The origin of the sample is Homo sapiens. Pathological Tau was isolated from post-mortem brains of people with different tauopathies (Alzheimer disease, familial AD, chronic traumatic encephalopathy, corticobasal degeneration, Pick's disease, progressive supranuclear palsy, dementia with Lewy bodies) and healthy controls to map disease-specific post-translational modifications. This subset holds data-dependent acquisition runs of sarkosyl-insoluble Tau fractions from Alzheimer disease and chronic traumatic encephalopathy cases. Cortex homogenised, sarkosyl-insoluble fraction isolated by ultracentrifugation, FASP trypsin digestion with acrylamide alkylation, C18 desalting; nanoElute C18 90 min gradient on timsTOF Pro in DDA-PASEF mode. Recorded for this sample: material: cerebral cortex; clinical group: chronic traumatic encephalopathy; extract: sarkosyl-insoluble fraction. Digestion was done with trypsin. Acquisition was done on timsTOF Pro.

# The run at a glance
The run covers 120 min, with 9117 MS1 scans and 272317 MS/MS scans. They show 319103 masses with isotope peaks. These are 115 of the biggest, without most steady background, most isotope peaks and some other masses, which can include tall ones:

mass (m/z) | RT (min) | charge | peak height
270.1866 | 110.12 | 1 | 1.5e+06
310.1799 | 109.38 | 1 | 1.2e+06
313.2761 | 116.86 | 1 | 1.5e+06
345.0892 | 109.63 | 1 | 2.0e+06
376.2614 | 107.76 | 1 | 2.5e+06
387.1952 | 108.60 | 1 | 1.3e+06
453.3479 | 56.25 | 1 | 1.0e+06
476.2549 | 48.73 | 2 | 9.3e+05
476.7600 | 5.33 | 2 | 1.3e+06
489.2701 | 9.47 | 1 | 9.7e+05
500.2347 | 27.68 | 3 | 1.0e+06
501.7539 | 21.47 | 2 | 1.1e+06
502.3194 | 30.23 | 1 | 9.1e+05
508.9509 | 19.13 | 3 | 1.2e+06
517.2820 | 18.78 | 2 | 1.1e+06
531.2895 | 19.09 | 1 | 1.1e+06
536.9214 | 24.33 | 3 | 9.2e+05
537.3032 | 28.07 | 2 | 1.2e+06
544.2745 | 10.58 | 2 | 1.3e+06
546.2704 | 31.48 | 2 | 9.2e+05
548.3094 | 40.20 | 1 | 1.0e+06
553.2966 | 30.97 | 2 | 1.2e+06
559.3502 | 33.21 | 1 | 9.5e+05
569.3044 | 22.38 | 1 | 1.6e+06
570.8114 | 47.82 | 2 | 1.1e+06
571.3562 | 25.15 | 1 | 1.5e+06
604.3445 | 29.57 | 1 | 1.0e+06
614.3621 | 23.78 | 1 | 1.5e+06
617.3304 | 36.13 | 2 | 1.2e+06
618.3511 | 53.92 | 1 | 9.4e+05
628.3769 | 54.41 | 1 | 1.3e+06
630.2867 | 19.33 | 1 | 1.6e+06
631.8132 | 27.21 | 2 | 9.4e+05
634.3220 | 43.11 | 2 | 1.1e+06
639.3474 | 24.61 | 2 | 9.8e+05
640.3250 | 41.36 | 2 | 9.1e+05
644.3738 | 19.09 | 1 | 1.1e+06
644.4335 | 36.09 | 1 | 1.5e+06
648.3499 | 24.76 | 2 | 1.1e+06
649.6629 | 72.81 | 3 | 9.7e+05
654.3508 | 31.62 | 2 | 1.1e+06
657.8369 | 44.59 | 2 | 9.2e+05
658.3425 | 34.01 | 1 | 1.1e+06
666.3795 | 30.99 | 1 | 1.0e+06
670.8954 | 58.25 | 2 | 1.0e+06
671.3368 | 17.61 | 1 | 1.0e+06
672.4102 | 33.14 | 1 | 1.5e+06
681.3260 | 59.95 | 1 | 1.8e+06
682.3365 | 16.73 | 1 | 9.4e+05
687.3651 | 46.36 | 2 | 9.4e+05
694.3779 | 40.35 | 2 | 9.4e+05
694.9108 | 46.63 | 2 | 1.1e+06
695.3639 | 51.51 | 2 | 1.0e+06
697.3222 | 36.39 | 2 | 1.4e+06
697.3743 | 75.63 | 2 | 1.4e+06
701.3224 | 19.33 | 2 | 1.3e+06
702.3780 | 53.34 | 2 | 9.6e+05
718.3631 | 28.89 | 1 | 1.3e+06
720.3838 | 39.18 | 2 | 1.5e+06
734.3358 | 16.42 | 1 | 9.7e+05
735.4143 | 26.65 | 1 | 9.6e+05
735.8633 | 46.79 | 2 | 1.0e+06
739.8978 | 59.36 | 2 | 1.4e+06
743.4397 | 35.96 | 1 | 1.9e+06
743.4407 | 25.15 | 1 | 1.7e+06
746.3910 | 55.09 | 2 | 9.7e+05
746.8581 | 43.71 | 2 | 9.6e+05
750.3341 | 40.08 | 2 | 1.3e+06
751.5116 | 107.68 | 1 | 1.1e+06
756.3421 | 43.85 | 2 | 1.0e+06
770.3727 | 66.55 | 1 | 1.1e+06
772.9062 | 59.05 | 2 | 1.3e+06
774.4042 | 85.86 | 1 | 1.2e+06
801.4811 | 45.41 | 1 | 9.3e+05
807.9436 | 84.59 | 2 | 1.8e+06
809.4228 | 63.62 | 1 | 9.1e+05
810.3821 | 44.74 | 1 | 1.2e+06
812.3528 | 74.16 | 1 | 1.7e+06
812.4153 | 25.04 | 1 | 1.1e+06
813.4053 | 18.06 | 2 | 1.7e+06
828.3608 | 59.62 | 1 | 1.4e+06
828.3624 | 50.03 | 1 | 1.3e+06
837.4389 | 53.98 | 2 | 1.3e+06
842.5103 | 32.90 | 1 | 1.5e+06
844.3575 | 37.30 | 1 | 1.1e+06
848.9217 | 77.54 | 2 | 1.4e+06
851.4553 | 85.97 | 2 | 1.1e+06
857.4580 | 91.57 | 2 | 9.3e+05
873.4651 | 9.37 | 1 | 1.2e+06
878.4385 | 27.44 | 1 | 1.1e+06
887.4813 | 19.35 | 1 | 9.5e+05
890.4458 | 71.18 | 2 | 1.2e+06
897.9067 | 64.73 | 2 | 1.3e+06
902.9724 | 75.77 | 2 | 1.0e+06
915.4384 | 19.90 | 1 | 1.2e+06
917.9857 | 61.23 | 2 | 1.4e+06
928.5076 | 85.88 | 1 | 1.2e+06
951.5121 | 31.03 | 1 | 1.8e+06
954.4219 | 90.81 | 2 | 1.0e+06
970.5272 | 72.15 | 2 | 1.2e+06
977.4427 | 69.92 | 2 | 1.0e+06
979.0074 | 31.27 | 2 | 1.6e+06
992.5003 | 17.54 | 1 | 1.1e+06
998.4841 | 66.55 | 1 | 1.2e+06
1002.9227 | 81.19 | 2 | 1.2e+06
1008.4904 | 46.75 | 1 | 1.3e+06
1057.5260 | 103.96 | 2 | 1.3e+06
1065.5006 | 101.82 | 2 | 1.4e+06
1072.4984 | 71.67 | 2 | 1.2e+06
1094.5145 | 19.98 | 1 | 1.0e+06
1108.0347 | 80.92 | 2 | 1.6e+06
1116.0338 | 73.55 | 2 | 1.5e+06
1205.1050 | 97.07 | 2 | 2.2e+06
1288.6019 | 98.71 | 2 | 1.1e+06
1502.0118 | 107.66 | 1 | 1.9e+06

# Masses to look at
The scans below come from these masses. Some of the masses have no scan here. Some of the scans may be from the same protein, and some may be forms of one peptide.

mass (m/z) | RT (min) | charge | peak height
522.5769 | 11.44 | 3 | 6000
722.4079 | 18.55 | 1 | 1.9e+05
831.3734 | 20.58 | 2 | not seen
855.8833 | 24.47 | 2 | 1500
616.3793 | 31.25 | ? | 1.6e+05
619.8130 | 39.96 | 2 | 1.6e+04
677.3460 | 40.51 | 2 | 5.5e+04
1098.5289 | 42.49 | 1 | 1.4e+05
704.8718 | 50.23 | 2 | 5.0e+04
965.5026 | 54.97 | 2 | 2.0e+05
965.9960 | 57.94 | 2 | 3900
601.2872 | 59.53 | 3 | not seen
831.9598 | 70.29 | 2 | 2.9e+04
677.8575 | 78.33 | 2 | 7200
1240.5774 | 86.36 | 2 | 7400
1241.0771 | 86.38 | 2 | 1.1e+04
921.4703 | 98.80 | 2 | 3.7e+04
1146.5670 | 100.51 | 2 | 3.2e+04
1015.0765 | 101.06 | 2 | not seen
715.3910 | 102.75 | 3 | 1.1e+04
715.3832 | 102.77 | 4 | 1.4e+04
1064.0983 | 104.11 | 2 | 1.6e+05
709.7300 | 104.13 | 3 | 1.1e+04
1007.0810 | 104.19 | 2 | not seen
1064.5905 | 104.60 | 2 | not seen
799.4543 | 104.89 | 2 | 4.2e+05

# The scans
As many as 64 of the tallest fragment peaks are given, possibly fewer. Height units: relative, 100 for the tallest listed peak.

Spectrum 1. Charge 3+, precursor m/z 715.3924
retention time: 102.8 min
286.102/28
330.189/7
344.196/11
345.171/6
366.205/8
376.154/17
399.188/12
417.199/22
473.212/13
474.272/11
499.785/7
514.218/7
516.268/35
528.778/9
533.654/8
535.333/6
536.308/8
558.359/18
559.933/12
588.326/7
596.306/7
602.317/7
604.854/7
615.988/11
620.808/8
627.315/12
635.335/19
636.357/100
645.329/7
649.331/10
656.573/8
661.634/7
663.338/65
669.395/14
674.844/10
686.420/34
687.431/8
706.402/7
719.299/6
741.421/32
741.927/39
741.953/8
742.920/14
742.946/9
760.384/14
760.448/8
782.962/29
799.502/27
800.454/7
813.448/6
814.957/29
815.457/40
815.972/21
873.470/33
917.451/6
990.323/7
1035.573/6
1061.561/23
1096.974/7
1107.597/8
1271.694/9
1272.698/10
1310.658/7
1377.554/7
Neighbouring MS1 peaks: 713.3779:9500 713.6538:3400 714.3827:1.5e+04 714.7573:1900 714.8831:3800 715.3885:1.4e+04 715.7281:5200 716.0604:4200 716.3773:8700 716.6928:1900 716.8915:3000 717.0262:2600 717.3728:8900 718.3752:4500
Proposed peptide: N(+0.98)STIVFPLPIDM(+15.99)LQGIIGAK [0.85]
Source protein: Stomatin (STOM, P27105)
Fragment matches: 558.359 -> y6; 686.420 -> y7; 799.502 -> y8; 1061.561 -> y10; 1271.694 -> y12; 636.357 -> y12++; 741.421 -> y14++; 814.957 -> y15++; 417.199 -> b4; 516.268 -> b5; 663.338 -> b6; 760.384 -> b7; 873.470 -> b8; 669.395 -> y7-NH3; 782.962 -> y15-CH4SO++; 286.102 -> b3-H2O; 399.188 -> b4-H2O; 645.329 -> b6-H2O; 635.335 -> a6; 344.196 -> internal VFP; 376.154 -> internal IDM(+15.99); 536.308 -> internal PLPID; 741.927 -> y14++ isotope; 815.457 -> y15++ isotope; 1272.698 -> y12 isotope

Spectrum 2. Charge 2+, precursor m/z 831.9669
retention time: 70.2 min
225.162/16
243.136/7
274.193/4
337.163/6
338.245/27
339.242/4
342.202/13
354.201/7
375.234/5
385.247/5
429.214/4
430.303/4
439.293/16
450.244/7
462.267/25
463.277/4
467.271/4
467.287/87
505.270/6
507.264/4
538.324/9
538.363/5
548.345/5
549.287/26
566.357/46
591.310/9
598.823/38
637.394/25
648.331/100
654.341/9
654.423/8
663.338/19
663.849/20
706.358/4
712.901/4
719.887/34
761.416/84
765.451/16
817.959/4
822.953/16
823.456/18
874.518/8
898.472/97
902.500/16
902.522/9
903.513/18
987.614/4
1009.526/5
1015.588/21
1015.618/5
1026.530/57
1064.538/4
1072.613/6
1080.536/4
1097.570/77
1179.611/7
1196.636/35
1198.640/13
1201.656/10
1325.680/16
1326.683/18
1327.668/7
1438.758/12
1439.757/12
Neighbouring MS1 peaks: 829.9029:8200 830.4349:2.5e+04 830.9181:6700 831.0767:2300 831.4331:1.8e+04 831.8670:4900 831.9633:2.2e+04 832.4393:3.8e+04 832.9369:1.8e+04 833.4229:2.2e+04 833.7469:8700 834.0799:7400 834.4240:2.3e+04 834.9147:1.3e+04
Proposed peptide: no peptide assigned

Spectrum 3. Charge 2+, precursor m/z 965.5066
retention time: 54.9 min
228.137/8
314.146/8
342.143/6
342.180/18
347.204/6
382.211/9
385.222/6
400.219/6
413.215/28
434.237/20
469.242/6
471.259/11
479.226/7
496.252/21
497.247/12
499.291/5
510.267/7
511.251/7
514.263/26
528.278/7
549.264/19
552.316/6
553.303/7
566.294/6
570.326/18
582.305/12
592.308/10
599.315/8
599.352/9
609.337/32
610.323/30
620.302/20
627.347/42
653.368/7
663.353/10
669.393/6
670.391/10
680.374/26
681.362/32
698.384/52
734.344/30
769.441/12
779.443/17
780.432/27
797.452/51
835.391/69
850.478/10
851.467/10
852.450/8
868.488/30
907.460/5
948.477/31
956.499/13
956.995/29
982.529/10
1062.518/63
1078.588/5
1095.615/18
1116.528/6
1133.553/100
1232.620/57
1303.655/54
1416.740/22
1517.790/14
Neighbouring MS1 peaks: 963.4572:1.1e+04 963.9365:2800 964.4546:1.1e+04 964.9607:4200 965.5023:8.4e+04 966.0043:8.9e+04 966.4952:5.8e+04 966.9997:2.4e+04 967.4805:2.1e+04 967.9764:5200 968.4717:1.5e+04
Proposed peptide: VQNATLAVANITNADSATR [0.98]
Source protein: Stomatin (STOM, P27105)
Fragment matches: 347.204 -> y3; 434.237 -> y4; 549.264 -> y5; 620.302 -> y6; 734.344 -> y7; 835.391 -> y8; 948.477 -> y9; 1062.518 -> y10; 1133.553 -> y11; 1232.620 -> y12; 1303.655 -> y13; 1416.740 -> y14; 1517.790 -> y15; 228.137 -> b2; 342.180 -> b3; 413.215 -> b4; 514.263 -> b5; 627.347 -> b6; 698.384 -> b7; 797.452 -> b8; 868.488 -> b9; 982.529 -> b10; 1095.615 -> b11; 1116.528 -> y11-NH3; 907.460 -> y18-NH3++; 496.252 -> b5-H2O; 609.337 -> b6-H2O; 610.323 -> b6-NH3; 680.374 -> b7-H2O; 681.362 -> b7-NH3; 779.443 -> b8-H2O; 780.432 -> b8-NH3; 850.478 -> b9-H2O; 851.467 -> b9-NH3; 1078.588 -> b11-NH3; 385.222 -> a4; 599.352 -> a6; 670.391 -> a7; 956.499 -> precursor-H2O++; 956.995 -> precursor-NH3++; 314.146 -> internal QNA; 400.219 -> internal NATL

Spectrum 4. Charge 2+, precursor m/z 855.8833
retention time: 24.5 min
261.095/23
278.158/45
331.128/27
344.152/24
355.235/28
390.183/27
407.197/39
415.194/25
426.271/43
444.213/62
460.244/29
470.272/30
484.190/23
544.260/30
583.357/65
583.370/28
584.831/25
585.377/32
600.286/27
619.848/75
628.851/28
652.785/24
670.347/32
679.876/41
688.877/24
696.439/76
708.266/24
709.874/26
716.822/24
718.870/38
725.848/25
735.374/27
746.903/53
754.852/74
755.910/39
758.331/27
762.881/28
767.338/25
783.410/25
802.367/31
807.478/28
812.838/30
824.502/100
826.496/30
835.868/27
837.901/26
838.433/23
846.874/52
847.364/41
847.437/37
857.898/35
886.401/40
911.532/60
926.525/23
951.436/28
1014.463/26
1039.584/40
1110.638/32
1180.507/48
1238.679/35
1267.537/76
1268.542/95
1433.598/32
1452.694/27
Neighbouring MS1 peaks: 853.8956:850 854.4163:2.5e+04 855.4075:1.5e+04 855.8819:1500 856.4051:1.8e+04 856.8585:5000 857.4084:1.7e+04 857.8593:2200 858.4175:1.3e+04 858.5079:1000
Proposed peptide: SN(+0.98)GALSTEEREEEMK [0.55]
Source protein: ELKS/Rab6-interacting/CAST family member 1 (ERC1, Q8IUD2), if the peptide is right
Fragment matches: 278.158 -> y2; 407.197 -> y3; 1180.507 -> y9; 1267.537 -> y10; 754.852 -> y13++; 331.128 -> b4; 444.213 -> b5; 652.785 -> b12++; 1433.598 -> b13; 846.874 -> precursor-H2O++; 847.364 -> precursor-NH3++; 415.194 -> internal EER; 1268.542 -> y10 isotope

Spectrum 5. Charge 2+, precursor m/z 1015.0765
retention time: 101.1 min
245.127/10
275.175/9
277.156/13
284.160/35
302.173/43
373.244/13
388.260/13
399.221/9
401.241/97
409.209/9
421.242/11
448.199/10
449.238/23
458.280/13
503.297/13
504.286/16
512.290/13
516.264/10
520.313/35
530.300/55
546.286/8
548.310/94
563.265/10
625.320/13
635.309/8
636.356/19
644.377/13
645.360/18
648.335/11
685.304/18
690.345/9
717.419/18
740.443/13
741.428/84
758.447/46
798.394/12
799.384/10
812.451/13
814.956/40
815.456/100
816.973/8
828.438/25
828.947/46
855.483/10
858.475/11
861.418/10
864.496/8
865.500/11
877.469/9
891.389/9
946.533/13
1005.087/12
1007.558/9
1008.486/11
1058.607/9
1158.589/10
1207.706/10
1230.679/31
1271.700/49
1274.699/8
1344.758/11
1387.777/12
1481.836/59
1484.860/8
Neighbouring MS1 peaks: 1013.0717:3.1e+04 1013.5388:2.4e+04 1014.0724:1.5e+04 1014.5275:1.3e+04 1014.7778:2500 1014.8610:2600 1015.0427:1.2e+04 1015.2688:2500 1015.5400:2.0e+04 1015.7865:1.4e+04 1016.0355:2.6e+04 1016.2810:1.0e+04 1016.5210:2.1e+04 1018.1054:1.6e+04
Relative to scan 1, the neutral mass is about 115.02 Da lighter. Recurring here: that scan's y12, y12++, y14++ and y15++. Shifted by that mass: that scan's b5 to 401.241 (b4 here), b6 to 548.310 (b5 here), b7 to 645.360 (b6 here), b8 to 758.447 (b7 here), y10 to 946.533 (y9 here).
Proposed peptide: STIVFPLPIDM(+15.99)LQGIIGAK [0.99]
Source protein: Stomatin (STOM, P27105)
Fragment matches: 275.175 -> y3; 388.260 -> y4; 946.533 -> y9; 1271.700 -> y12; 636.356 -> y12++; 1481.836 -> y14; 741.428 -> y14++; 814.956 -> y15++; 864.496 -> y16++; 302.173 -> b3; 401.241 -> b4; 548.310 -> b5; 645.360 -> b6; 758.447 -> b7; 855.483 -> b8; 1207.706 -> y12-CH4SO; 284.160 -> b3-H2O; 530.300 -> b5-H2O; 740.443 -> b7-H2O; 373.244 -> a4; 520.313 -> a5; 245.127 -> internal FP

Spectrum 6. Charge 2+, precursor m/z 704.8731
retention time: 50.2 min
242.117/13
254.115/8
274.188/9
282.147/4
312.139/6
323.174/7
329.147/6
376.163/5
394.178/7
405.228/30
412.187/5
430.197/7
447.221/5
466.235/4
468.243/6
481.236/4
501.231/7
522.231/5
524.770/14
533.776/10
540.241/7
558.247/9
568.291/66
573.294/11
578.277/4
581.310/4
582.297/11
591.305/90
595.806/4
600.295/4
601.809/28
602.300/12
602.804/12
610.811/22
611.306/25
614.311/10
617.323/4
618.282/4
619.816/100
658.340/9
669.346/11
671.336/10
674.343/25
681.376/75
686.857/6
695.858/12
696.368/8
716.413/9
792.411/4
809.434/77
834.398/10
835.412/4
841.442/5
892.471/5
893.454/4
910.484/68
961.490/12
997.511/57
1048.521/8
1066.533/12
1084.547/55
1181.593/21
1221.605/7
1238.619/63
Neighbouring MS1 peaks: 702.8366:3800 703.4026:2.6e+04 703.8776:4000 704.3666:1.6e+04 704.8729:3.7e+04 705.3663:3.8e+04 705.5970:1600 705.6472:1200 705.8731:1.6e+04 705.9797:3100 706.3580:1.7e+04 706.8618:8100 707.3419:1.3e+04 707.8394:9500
Proposed peptide: AVGPSSTQLYMVR [0.99]
Source protein: Cytoplasmic FMR1-interacting protein 1 (CYFIP1, Q7L576)
Fragment matches: 274.188 -> y2; 405.228 -> y3; 568.291 -> y4; 681.376 -> y5; 809.434 -> y6; 910.484 -> y7; 997.511 -> y8; 1084.547 -> y9; 1181.593 -> y10; 591.305 -> y10++; 1238.619 -> y11; 619.816 -> y11++; 669.346 -> y12++; 600.295 -> b7; 841.442 -> b9; 792.411 -> y6-NH3; 892.471 -> y7-H2O; 893.454 -> y7-NH3; 1066.533 -> y9-H2O; 533.776 -> y9-H2O++; 1221.605 -> y11-NH3; 610.811 -> y11-H2O++; 611.306 -> y11-NH3++; 481.236 -> b6-H2O; 695.858 -> precursor-H2O++; 329.147 -> internal GPSS; 394.178 -> internal YMV; 501.231 -> internal PSSTQ; 614.311 -> internal PSSTQL

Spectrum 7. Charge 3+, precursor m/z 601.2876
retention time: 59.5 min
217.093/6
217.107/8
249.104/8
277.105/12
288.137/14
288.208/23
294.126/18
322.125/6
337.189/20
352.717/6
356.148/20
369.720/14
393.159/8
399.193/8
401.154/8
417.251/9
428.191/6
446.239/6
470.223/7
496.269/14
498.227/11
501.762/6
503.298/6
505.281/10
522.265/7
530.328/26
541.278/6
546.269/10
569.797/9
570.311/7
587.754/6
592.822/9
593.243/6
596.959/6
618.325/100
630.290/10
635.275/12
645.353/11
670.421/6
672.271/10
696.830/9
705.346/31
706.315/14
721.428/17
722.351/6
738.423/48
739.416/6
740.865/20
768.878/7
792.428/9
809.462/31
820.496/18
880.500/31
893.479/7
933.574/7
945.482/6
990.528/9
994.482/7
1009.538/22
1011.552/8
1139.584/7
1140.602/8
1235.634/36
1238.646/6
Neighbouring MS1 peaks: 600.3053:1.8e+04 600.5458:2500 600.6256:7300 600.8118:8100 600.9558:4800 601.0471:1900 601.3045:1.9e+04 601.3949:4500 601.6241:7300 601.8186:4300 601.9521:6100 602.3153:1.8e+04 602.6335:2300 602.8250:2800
Proposed peptide: FC(+71.04)AC(+71.04)PEEAAHALELR [0.99]
Source protein: Serine--tRNA ligase, mitochondrial (SARS2, Q9NP81)
Fragment matches: 288.208 -> y2; 417.251 -> y3; 530.328 -> y4; 738.423 -> y6; 369.720 -> y6++; 809.462 -> y7; 880.500 -> y8; 1009.538 -> y9; 505.281 -> y9++; 569.797 -> y10++; 1235.634 -> y11; 618.325 -> y11++; 705.346 -> y12++; 740.865 -> y13++; 322.125 -> b2; 393.159 -> b3; 792.428 -> y7-NH3; 496.269 -> y9-H2O++; 696.830 -> y12-NH3++; 294.126 -> a2; 356.148 -> internal PEE; 635.275 -> internal PEEAAH

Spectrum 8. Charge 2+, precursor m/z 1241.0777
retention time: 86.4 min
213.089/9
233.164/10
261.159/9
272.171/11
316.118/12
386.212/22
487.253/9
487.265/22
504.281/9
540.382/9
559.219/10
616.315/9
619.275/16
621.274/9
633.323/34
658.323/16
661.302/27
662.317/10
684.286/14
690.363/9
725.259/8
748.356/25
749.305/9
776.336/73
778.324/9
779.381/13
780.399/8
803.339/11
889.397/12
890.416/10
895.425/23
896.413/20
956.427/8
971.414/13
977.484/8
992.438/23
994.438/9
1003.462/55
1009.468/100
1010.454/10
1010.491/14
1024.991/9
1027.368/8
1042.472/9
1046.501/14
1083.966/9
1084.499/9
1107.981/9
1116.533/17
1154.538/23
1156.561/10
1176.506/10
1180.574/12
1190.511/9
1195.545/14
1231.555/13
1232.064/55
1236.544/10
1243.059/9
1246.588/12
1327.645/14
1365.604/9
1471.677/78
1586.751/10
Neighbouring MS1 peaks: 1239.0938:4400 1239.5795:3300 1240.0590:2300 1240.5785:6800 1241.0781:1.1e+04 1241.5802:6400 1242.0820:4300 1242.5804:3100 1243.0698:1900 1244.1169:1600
Proposed peptide: TAFLAEDFNPEEINLDC(+71.04)TNPR with an M+1 precursor [0.65] / TAFLAEDFN(+0.98)PEEINLDC(+71.04)TNPR [0.25]
The 1 Da shift has two readings: isotope or deamidation.
Source protein: Rab-like protein 3 (RABL3, Q5HYI8)
Fragment matches for the leading candidate: 272.171 -> y2; 386.212 -> y3; 487.265 -> y4; 661.302 -> y5; 776.336 -> y6; 1003.462 -> y8; 1116.533 -> y9; 1471.677 -> y12; 1154.538 -> y19++; 504.281 -> b5; 633.323 -> b6; 748.356 -> b7; 895.425 -> b8; 1009.468 -> b9; 992.438 -> b9-NH3; 1231.555 -> precursor-H2O++; 1232.064 -> precursor-NH3++; 233.164 -> internal FL-CO; 261.159 -> internal FL

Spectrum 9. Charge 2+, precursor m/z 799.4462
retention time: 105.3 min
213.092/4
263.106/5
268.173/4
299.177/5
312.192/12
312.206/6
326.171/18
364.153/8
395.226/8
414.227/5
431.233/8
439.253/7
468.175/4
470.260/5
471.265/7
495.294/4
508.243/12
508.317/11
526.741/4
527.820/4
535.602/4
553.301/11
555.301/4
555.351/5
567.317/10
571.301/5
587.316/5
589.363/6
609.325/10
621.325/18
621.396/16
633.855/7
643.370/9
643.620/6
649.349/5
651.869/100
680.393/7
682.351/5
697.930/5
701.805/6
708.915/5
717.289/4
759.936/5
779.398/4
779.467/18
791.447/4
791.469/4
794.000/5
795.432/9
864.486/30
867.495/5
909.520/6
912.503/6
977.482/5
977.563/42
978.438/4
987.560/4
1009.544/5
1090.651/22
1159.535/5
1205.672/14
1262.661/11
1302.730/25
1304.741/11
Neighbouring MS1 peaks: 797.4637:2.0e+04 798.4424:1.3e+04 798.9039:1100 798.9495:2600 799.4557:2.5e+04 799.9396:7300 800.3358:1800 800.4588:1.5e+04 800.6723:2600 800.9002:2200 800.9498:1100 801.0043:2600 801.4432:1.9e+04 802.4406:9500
Proposed peptide: (-17.03)-QAIPDIINEILTFK [0.99]
Source protein: Mitogen-activated protein kinase kinase kinase 4 (MAP3K4, Q9Y6R4)
Fragment matches: 395.226 -> y3; 508.317 -> y4; 621.396 -> y5; 864.486 -> y7; 977.563 -> y8; 1090.651 -> y9; 1205.672 -> y10; 1302.730 -> y11; 651.869 -> y11++; 508.243 -> b5; 621.325 -> b6; 977.482 -> b9; 326.171 -> internal IPD; 439.253 -> internal IPDI; 470.260 -> internal IINE; 553.301 -> internal PDIIN

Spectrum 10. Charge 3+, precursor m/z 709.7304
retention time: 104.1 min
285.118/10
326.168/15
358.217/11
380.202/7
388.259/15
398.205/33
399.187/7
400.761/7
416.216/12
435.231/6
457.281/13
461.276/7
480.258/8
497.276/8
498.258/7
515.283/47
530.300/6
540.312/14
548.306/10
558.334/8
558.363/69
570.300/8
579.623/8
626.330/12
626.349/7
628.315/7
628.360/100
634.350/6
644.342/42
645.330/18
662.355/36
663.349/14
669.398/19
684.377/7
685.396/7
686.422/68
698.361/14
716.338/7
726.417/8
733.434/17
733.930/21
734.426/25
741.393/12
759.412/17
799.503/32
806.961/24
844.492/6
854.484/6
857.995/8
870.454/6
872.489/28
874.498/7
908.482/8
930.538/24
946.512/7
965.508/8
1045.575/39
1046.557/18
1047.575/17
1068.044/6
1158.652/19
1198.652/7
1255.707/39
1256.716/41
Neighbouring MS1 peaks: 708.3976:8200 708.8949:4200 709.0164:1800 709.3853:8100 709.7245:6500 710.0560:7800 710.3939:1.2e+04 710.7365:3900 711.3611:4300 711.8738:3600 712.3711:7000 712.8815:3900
Relative to scan 1, the neutral mass is about 16.99 Da lighter. The peaks in common include scan 1's y6, y7 and y8.
Proposed peptide: NSTIVFPLPIDMLQGIIGAK [0.99]
Source protein: Stomatin (STOM, P27105)
Fragment matches: 388.259 -> y4; 558.363 -> y6; 686.422 -> y7; 799.503 -> y8; 930.538 -> y9; 1045.575 -> y10; 1158.652 -> y11; 1255.707 -> y12; 628.360 -> y12++; 733.434 -> y14++; 806.961 -> y15++; 416.216 -> b4; 515.283 -> b5; 662.355 -> b6; 759.412 -> b7; 872.489 -> b8; 669.398 -> y7-NH3; 285.118 -> b3-H2O; 398.205 -> b4-H2O; 399.187 -> b4-NH3; 497.276 -> b5-H2O; 498.258 -> b5-NH3; 644.342 -> b6-H2O; 645.330 -> b6-NH3; 741.393 -> b7-H2O; 854.484 -> b8-H2O; 844.492 -> a8; 358.217 -> internal FPL; 457.281 -> internal IVFP; 461.276 -> internal TIVF; 570.300 -> internal PIDML; 698.361 -> internal PIDMLQ; 733.930 -> y14++ isotope; 734.426 -> y14++ 2nd isotope; 1256.716 -> y12 isotope

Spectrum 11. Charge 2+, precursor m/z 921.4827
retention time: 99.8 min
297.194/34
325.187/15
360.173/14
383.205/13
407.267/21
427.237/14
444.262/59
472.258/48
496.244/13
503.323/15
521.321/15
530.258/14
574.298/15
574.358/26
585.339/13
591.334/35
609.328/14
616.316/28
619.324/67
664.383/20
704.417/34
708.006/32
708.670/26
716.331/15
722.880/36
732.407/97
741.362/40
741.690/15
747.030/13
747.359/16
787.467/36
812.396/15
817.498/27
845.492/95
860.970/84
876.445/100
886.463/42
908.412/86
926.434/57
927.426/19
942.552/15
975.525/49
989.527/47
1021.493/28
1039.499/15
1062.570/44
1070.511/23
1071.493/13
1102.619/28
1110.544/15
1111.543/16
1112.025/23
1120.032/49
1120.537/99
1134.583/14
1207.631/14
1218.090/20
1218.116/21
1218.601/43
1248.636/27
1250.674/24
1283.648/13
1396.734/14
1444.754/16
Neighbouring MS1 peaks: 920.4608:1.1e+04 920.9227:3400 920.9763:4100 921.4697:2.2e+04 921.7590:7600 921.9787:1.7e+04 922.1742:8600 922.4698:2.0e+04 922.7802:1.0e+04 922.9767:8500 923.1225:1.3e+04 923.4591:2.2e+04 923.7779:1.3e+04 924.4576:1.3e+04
Proposed peptide: GPGLFFILP(+15.99)C(+71.04)TDSFIK [0.35]
Source protein: Stomatin (STOM, P27105), if the peptide is right
Fragment matches: 407.267 -> y3; 609.328 -> y5; 1110.544 -> y9; 325.187 -> b4; 472.258 -> b5; 619.324 -> b6; 732.407 -> b7; 845.492 -> b8; 297.194 -> a4; 444.262 -> a5; 591.334 -> a6; 704.417 -> a7; 817.498 -> a8; 1111.543 -> y9 isotope

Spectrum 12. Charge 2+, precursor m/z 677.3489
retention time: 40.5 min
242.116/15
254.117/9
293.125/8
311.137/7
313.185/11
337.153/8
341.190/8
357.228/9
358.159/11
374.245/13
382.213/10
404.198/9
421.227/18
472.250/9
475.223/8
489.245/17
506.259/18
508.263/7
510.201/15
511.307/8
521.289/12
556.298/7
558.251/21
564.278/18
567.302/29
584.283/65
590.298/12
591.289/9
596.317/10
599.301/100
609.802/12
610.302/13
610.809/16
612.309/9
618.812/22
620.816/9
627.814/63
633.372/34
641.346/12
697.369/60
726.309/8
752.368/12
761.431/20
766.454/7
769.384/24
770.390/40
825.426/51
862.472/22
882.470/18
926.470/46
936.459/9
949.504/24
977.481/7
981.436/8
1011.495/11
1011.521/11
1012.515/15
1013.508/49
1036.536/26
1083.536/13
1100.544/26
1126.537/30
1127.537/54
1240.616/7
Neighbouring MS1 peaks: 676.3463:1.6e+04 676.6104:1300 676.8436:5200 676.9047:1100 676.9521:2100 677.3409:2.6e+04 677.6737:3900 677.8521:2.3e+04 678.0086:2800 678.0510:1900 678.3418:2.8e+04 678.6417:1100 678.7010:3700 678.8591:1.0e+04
Proposed peptide: VGPSSTQLYM(+15.99)VR [0.99]
Source protein: Cytoplasmic FMR1-interacting protein 1 (CYFIP1, Q7L576)
Fragment matches: 421.227 -> y3; 584.283 -> y4; 697.369 -> y5; 825.426 -> y6; 926.470 -> y7; 1013.508 -> y8; 1100.544 -> y9; 599.301 -> y10++; 627.814 -> y11++; 770.390 -> b8; 404.198 -> y3-NH3; 633.372 -> y5-CH4SO; 761.431 -> y6-CH4SO; 862.472 -> y7-CH4SO; 949.504 -> y8-CH4SO; 1036.536 -> y9-CH4SO; 567.302 -> y10-CH4SO++; 590.298 -> y10-H2O++; 618.812 -> y11-H2O++; 506.259 -> internal TQLY

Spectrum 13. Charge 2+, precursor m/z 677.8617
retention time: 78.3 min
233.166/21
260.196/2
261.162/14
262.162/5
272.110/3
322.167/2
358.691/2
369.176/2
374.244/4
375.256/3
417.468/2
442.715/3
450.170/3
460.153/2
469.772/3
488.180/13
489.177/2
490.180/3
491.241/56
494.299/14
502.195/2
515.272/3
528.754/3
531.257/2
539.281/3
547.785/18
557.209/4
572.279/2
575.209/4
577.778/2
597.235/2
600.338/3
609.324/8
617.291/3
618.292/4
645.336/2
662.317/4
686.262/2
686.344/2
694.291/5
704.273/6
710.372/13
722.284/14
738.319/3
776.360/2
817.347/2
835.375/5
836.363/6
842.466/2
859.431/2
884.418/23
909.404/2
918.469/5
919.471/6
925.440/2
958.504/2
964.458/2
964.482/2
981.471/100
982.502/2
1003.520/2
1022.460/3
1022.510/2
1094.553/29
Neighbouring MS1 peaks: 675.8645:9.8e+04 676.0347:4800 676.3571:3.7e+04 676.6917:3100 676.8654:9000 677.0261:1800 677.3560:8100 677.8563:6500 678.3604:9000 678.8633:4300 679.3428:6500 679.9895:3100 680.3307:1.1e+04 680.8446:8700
Proposed peptide: FILPC(+71.04)TDSFIK [0.99]
Source protein: Stomatin (STOM, P27105)
Fragment matches: 260.196 -> y2; 494.299 -> y4; 609.324 -> y5; 710.372 -> y6; 884.418 -> y7; 442.715 -> y7++; 981.471 -> y8; 491.241 -> y8++; 1094.553 -> y9; 547.785 -> y9++; 261.162 -> b2; 374.244 -> b3; 645.336 -> b5; 233.166 -> a2; 488.180 -> internal PC(+71.04)TD; 575.209 -> internal PC(+71.04)TDS; 722.284 -> internal PC(+71.04)TDSF

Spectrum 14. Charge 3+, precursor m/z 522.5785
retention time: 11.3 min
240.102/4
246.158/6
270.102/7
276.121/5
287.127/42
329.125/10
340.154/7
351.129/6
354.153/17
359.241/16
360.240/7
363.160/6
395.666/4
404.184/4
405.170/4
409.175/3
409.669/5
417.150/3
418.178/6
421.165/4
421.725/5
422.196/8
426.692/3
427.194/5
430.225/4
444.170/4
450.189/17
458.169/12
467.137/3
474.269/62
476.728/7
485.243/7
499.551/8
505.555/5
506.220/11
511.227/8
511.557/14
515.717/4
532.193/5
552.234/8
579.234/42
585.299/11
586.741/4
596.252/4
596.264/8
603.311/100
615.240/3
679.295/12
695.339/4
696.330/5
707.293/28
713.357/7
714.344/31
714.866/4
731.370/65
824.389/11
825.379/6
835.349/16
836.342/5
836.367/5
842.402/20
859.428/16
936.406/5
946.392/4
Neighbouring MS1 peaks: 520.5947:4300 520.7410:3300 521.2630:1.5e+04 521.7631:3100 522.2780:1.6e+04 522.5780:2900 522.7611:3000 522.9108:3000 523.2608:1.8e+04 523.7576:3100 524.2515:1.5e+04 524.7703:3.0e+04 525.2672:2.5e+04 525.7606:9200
Proposed peptide: unidentified

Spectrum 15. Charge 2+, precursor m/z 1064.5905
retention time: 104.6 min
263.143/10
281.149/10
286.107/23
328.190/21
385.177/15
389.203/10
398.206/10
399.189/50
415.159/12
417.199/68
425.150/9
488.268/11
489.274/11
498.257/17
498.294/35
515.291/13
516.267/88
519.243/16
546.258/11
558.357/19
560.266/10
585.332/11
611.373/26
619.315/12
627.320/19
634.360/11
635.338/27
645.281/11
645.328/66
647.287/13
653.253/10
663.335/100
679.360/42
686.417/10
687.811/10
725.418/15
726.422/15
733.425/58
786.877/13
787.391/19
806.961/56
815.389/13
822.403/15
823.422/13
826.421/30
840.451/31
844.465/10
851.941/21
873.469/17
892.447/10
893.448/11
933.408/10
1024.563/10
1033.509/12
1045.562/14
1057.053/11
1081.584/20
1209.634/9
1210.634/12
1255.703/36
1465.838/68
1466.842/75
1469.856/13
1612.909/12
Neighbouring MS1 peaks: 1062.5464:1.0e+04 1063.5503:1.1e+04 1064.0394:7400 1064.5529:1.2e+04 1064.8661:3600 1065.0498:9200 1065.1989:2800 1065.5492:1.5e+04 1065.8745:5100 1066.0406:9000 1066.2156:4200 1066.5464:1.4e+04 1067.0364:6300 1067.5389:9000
Compared with scan 10, the neutral mass is about 1.00 Da heavier. Recurring here: scan 10's y6, y7, y10, y12, y14++ and y15++. Shifted by that mass: scan 10's b5 to 516.267, b8 to 873.469.
Proposed peptide: N(+0.98)STIVFPLPIDMLQGIIGAK [0.90]
Source protein: Stomatin (STOM, P27105)
Fragment matches: 558.357 -> y6; 686.417 -> y7; 1045.562 -> y10; 1255.703 -> y12; 1465.838 -> y14; 733.425 -> y14++; 1612.909 -> y15; 806.961 -> y15++; 417.199 -> b4; 516.267 -> b5; 663.335 -> b6; 873.469 -> b8; 286.107 -> b3-H2O; 399.189 -> b4-H2O; 498.257 -> b5-H2O; 645.328 -> b6-H2O; 389.203 -> a4; 488.268 -> a5; 635.338 -> a6; 1466.842 -> y14 isotope

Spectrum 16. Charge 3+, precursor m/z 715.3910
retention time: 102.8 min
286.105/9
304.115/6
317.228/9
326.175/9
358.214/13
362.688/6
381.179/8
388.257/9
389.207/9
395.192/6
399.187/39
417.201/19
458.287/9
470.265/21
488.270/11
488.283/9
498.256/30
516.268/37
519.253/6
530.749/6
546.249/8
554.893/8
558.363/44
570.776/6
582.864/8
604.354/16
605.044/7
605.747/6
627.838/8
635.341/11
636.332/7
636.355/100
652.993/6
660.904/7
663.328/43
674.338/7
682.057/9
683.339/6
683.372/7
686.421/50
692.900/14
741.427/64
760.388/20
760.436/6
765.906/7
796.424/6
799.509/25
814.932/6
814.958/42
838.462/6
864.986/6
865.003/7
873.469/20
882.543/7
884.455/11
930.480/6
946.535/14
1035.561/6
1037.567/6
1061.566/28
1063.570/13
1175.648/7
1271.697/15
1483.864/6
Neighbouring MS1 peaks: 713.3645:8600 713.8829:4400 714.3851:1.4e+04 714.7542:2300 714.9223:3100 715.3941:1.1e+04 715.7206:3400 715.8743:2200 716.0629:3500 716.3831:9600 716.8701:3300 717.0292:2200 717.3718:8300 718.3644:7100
The same precursor as scan 1 and at about the same time. Shared peaks include that scan's y6, y7, y8, y10, y12, y12++, y14++ and y15++.
Proposed peptide: N(+0.98)STIVFPLPIDM(+15.99)LQGIIGAK [0.98]
Source protein: Stomatin (STOM, P27105)
Fragment matches: 388.257 -> y4; 558.363 -> y6; 686.421 -> y7; 799.509 -> y8; 946.535 -> y9; 1061.566 -> y10; 1271.697 -> y12; 636.355 -> y12++; 692.900 -> y13++; 741.427 -> y14++; 814.958 -> y15++; 304.115 -> b3; 417.201 -> b4; 516.268 -> b5; 663.328 -> b6; 760.388 -> b7; 873.469 -> b8; 882.543 -> y9-CH4SO; 604.354 -> y12-CH4SO++; 627.838 -> y12-NH3++; 286.105 -> b3-H2O; 399.187 -> b4-H2O; 498.256 -> b5-H2O; 488.270 -> a5; 635.341 -> a6; 358.214 -> internal FPL; 683.339 -> internal PLPIDM(+15.99)

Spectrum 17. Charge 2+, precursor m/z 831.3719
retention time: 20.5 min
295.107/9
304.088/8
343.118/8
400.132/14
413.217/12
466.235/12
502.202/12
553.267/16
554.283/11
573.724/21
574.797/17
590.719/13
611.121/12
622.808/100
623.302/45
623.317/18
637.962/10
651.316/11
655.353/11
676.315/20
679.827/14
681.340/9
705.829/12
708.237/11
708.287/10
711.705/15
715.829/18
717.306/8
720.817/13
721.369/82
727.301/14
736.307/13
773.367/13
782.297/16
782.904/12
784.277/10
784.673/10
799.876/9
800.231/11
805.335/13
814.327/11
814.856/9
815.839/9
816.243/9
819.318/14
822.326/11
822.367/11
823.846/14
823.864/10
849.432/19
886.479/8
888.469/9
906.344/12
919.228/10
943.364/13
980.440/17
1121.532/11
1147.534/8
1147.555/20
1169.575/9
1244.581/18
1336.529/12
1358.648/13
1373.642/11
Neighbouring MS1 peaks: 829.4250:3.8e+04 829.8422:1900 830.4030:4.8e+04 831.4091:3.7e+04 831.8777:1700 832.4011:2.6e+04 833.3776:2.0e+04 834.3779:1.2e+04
Proposed peptide: EC(+71.04)NPPNSQPASYQR [0.99]
Source protein: Peptidyl-prolyl cis-trans isomerase G (PPIG, Q13427)
Fragment matches: 466.235 -> y3; 553.267 -> y4; 721.369 -> y6; 849.432 -> y7; 1147.555 -> y10; 1244.581 -> y11; 622.808 -> y11++; 1358.648 -> y12; 679.827 -> y12++; 400.132 -> b3-H2O; 708.287 -> b6-H2O; 822.367 -> precursor-H2O++

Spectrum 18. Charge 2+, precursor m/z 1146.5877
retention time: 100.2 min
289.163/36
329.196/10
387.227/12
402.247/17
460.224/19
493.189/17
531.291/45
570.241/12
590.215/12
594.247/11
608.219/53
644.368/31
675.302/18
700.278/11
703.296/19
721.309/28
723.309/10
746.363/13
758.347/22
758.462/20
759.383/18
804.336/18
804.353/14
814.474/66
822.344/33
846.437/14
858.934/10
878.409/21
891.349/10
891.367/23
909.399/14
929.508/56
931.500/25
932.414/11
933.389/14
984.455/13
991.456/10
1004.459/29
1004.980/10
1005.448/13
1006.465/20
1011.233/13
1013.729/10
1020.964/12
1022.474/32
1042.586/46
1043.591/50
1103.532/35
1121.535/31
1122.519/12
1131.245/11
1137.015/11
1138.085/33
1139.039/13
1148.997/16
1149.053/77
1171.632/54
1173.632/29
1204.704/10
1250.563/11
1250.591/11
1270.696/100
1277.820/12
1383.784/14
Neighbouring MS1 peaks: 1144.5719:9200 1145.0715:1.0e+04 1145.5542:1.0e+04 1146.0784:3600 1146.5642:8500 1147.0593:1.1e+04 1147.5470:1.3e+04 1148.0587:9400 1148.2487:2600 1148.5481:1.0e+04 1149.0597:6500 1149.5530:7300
Proposed peptide: FESEDLTSIVELDGLLEINR [0.99]
Source protein: Cytoplasmic FMR1-interacting protein 1 (CYFIP1, Q7L576)
Fragment matches: 289.163 -> y2; 402.247 -> y3; 531.291 -> y4; 644.368 -> y5; 814.474 -> y7; 929.508 -> y8; 1042.586 -> y9; 1171.632 -> y10; 1270.696 -> y11; 1383.784 -> y12; 493.189 -> b4; 608.219 -> b5; 721.309 -> b6; 822.344 -> b7; 909.399 -> b8; 1022.474 -> b9; 1121.535 -> b10; 1250.591 -> b11; 590.215 -> b5-H2O; 703.296 -> b6-H2O; 804.336 -> b7-H2O; 891.367 -> b8-H2O; 1004.459 -> b9-H2O; 1103.532 -> b10-H2O; 1138.085 -> precursor-NH3++; 1043.591 -> y9 isotope

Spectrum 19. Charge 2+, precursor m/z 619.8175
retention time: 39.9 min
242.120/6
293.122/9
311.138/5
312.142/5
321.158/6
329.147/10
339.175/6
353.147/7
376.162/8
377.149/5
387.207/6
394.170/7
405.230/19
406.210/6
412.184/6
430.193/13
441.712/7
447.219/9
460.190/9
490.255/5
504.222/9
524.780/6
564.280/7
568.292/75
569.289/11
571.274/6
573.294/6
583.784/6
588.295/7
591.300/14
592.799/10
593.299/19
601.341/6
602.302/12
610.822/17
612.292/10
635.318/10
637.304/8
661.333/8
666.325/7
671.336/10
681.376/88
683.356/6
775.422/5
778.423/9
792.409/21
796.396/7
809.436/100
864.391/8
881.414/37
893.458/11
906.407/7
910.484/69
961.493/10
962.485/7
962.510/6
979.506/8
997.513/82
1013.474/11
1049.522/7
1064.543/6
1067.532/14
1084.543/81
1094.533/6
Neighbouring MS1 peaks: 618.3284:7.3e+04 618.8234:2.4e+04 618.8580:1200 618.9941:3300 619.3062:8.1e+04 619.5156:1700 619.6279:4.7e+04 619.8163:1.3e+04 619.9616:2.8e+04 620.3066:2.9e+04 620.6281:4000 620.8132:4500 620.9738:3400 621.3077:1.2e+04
Relative to scan 6, the neutral mass is about 170.11 Da lighter. Recurring here: scan 6's y3, y4, y5, y6, y7, y8, y9 and y10++. Moved by the same mass: scan 6's b7 to 430.193 (b5 here), b9 to 671.336 (b7 here).
Proposed peptide: GPSSTQLYMVR [0.99]
Source protein: Cytoplasmic FMR1-interacting protein 1 (CYFIP1, Q7L576)
Fragment matches: 405.230 -> y3; 568.292 -> y4; 681.376 -> y5; 809.436 -> y6; 910.484 -> y7; 997.513 -> y8; 1084.543 -> y9; 591.300 -> y10++; 329.147 -> b4; 430.193 -> b5; 671.336 -> b7; 792.409 -> y6-NH3; 893.458 -> y7-NH3; 979.506 -> y8-H2O; 490.255 -> y8-H2O++; 1067.532 -> y9-NH3; 311.138 -> b4-H2O; 412.184 -> b5-H2O

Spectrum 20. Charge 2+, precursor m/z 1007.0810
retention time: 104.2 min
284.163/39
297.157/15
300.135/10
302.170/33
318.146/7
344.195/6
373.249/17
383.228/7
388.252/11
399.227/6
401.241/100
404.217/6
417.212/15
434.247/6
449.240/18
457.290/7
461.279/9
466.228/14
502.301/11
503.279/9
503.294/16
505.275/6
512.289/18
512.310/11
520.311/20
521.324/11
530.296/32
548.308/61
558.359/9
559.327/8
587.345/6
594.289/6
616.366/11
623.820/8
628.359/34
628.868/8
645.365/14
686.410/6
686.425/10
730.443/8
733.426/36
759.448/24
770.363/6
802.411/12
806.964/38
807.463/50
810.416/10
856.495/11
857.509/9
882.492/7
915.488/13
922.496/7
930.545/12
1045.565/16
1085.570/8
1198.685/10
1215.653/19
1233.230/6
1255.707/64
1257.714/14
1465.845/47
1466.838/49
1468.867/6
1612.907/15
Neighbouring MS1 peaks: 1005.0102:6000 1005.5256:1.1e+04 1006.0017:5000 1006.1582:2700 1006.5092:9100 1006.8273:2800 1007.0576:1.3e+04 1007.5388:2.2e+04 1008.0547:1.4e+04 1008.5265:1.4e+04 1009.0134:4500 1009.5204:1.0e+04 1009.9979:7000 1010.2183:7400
Relative to scan 5, the neutral mass is about 15.99 Da lighter. Shared peaks include scan 5's b3, b4, b5, b6 and y4. Shifted by that mass, divided by the ion's charge: scan 5's y9 to 930.545, y12 to 1255.707, y12++ to 628.359, y14 to 1465.845, y14++ to 733.426.
Proposed peptide: STIVFPLPIDMLQGIIGAK [0.99]
Source protein: Stomatin (STOM, P27105)
Fragment matches: 388.252 -> y4; 558.359 -> y6; 686.425 -> y7; 930.545 -> y9; 1045.565 -> y10; 1255.707 -> y12; 628.359 -> y12++; 1465.845 -> y14; 733.426 -> y14++; 1612.907 -> y15; 806.964 -> y15++; 856.495 -> y16++; 302.170 -> b3; 401.241 -> b4; 548.308 -> b5; 645.365 -> b6; 284.163 -> b3-H2O; 383.228 -> b4-H2O; 530.296 -> b5-H2O; 520.311 -> a5; 344.195 -> internal VFP; 461.279 -> internal TIVF; 807.463 -> y15++ isotope; 1466.838 -> y14 isotope

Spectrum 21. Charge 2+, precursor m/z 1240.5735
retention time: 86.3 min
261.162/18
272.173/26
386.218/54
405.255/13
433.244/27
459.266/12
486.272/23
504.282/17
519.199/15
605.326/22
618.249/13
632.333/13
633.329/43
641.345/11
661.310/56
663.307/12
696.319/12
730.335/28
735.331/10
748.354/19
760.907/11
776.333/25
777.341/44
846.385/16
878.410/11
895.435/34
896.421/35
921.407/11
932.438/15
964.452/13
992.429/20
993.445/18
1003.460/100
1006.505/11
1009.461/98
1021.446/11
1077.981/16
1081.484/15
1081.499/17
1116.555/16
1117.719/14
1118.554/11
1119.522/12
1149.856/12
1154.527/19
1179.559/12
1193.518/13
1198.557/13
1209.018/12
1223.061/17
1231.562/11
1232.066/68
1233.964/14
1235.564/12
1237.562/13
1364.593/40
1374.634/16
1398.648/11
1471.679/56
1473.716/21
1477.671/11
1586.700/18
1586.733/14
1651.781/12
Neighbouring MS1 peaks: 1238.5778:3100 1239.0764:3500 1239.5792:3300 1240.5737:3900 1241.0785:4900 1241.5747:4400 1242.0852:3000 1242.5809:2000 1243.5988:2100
Proposed peptide: TAFLAEDFNPEEINLDC(+71.04)TNPR [0.99]
Source protein: Rab-like protein 3 (RABL3, Q5HYI8)
Fragment matches: 272.173 -> y2; 386.218 -> y3; 661.310 -> y5; 776.333 -> y6; 1003.460 -> y8; 1116.555 -> y9; 1374.634 -> y11; 1471.679 -> y12; 1154.527 -> y19++; 433.244 -> b4; 504.282 -> b5; 633.329 -> b6; 748.354 -> b7; 895.435 -> b8; 1009.461 -> b9; 1235.564 -> b11; 1364.593 -> b12; 1477.671 -> b13; 486.272 -> b5-H2O; 730.335 -> b7-H2O; 992.429 -> b9-NH3; 605.326 -> a6; 1231.562 -> precursor-H2O++; 1232.066 -> precursor-NH3++; 261.162 -> internal FL

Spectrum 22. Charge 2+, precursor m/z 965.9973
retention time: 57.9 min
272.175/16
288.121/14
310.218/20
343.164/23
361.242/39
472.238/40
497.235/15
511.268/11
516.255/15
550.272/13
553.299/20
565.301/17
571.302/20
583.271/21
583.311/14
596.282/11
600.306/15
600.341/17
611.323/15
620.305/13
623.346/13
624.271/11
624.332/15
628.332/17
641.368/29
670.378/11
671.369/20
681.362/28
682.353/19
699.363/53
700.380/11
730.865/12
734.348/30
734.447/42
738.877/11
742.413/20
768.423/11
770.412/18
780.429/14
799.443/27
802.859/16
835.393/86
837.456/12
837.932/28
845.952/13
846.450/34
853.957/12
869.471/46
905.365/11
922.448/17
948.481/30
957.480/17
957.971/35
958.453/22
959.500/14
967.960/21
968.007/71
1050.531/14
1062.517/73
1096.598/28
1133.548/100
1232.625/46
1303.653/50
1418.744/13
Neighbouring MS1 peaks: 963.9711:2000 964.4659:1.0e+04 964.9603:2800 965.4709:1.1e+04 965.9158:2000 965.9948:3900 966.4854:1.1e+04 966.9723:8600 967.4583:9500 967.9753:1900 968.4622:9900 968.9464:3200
Compared with scan 3, the neutral mass is about 0.98 Da heavier. Recurring here: scan 3's y6, y7, y8, y9, y10, y11, y12 and y13. Shifted by that mass: scan 3's b3 to 343.164, b6 to 628.332, b7 to 699.363, b9 to 869.471, b11 to 1096.598.
Proposed peptide: VQN(+0.98)ATLAVANITNADSATR [0.70] / VQ(+0.98)NATLAVANITNADSATR [0.30]
The doubt is over which residue is modified.
Source protein: Stomatin (STOM, P27105)
Fragment matches for the leading candidate: 620.305 -> y6; 734.348 -> y7; 835.393 -> y8; 948.481 -> y9; 1062.517 -> y10; 1133.548 -> y11; 1232.625 -> y12; 1303.653 -> y13; 343.164 -> b3; 628.332 -> b6; 699.363 -> b7; 869.471 -> b9; 1096.598 -> b11; 497.235 -> b5-H2O; 681.362 -> b7-H2O; 682.353 -> b7-NH3; 780.429 -> b8-H2O; 671.369 -> a7; 957.480 -> precursor-NH3++; 288.121 -> internal N(+0.98)AT

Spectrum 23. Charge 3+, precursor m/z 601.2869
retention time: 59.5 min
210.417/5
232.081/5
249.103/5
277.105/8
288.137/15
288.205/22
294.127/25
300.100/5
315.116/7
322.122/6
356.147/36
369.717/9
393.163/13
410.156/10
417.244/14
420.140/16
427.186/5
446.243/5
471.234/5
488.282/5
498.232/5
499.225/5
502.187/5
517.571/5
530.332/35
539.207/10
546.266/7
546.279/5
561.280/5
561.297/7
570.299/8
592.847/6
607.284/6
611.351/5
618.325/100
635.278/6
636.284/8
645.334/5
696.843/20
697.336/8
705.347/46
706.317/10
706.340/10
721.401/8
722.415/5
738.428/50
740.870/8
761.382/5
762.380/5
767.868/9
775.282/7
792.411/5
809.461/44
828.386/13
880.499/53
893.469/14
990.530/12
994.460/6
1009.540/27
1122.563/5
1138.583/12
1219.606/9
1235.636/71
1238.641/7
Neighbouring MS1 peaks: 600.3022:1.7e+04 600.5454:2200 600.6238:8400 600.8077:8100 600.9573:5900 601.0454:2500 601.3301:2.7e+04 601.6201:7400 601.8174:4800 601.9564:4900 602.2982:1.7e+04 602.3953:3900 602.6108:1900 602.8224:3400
The same precursor as scan 7 and at about the same time. Recurring here: that scan's y6++, y7, y8, y9, y11, y11++, y12++ and y13++.
Proposed peptide: FC(+71.04)AC(+71.04)PEEAAHALELR [0.99]
Source protein: Serine--tRNA ligase, mitochondrial (SARS2, Q9NP81)
Fragment matches: 288.205 -> y2; 417.244 -> y3; 530.332 -> y4; 738.428 -> y6; 369.717 -> y6++; 809.461 -> y7; 880.499 -> y8; 1009.540 -> y9; 1138.583 -> y10; 1235.636 -> y11; 618.325 -> y11++; 705.347 -> y12++; 740.870 -> y13++; 322.122 -> b2; 393.163 -> b3; 721.401 -> y6-NH3; 561.280 -> y10-NH3++; 696.843 -> y12-NH3++; 775.282 -> b6-H2O; 294.127 -> a2; 356.147 -> internal PEE; 420.140 -> internal C(+71.04)AC(+71.04); 427.186 -> internal PEEA; 635.278 -> internal PEEAAH

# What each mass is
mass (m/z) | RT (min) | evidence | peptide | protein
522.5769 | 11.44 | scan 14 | unknown | -
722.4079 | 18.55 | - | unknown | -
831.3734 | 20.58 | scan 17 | EC(+71.04)NPPNSQPASYQR | PPIG
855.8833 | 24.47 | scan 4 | SN(+0.98)GALSTEEREEEMK (uncertain) | ERC1, if the peptide is right
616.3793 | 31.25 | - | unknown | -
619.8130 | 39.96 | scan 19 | GPSSTQLYMVR | CYFIP1
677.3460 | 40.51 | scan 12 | VGPSSTQLYM(+15.99)VR | CYFIP1
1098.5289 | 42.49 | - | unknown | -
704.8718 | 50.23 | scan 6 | AVGPSSTQLYMVR | CYFIP1
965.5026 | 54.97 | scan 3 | VQNATLAVANITNADSATR | STOM
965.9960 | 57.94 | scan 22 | VQN(+0.98)ATLAVANITNADSATR (site uncertain) | STOM
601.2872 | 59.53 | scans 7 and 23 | FC(+71.04)AC(+71.04)PEEAAHALELR | SARS2
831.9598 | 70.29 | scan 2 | unknown | -
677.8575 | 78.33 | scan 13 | FILPC(+71.04)TDSFIK | STOM
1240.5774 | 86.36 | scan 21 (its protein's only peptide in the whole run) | TAFLAEDFNPEEINLDC(+71.04)TNPR | RABL3 (rests on one peptide)
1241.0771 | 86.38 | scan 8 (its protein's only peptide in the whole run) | TAFLAEDFNPEEINLDC(+71.04)TNPR with an M+1 precursor (uncertain) | RABL3 (rests on one peptide)
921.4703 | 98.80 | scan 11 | GPGLFFILP(+15.99)C(+71.04)TDSFIK (only a guess) | STOM, if the peptide is right
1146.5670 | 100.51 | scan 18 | FESEDLTSIVELDGLLEINR | CYFIP1
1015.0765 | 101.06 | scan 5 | STIVFPLPIDM(+15.99)LQGIIGAK | STOM
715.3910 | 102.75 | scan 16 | N(+0.98)STIVFPLPIDM(+15.99)LQGIIGAK | STOM
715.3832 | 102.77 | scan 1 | N(+0.98)STIVFPLPIDM(+15.99)LQGIIGAK | STOM
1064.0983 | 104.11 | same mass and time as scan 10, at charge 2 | NSTIVFPLPIDMLQGIIGAK | STOM
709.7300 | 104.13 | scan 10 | NSTIVFPLPIDMLQGIIGAK | STOM
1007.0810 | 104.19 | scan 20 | STIVFPLPIDMLQGIIGAK | STOM
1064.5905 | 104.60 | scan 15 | N(+0.98)STIVFPLPIDMLQGIIGAK | STOM
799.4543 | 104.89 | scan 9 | (-17.03)-QAIPDIINEILTFK | MAP3K4

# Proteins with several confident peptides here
- Scans 1, 3, 5, 10, 13, 15, 16, 20 and 22: 4 peptides of Stomatin (STOM, P27105). These scans cover residues 83-93, 126-144 and 264-283 of its 288 residues. Scan 11 may belong here too.
- Scans 6, 12, 18 and 19: 4 peptides of Cytoplasmic FMR1-interacting protein 1 (CYFIP1, Q7L576). These scans cover residues 551-563 and 787-806 of its 1253 residues.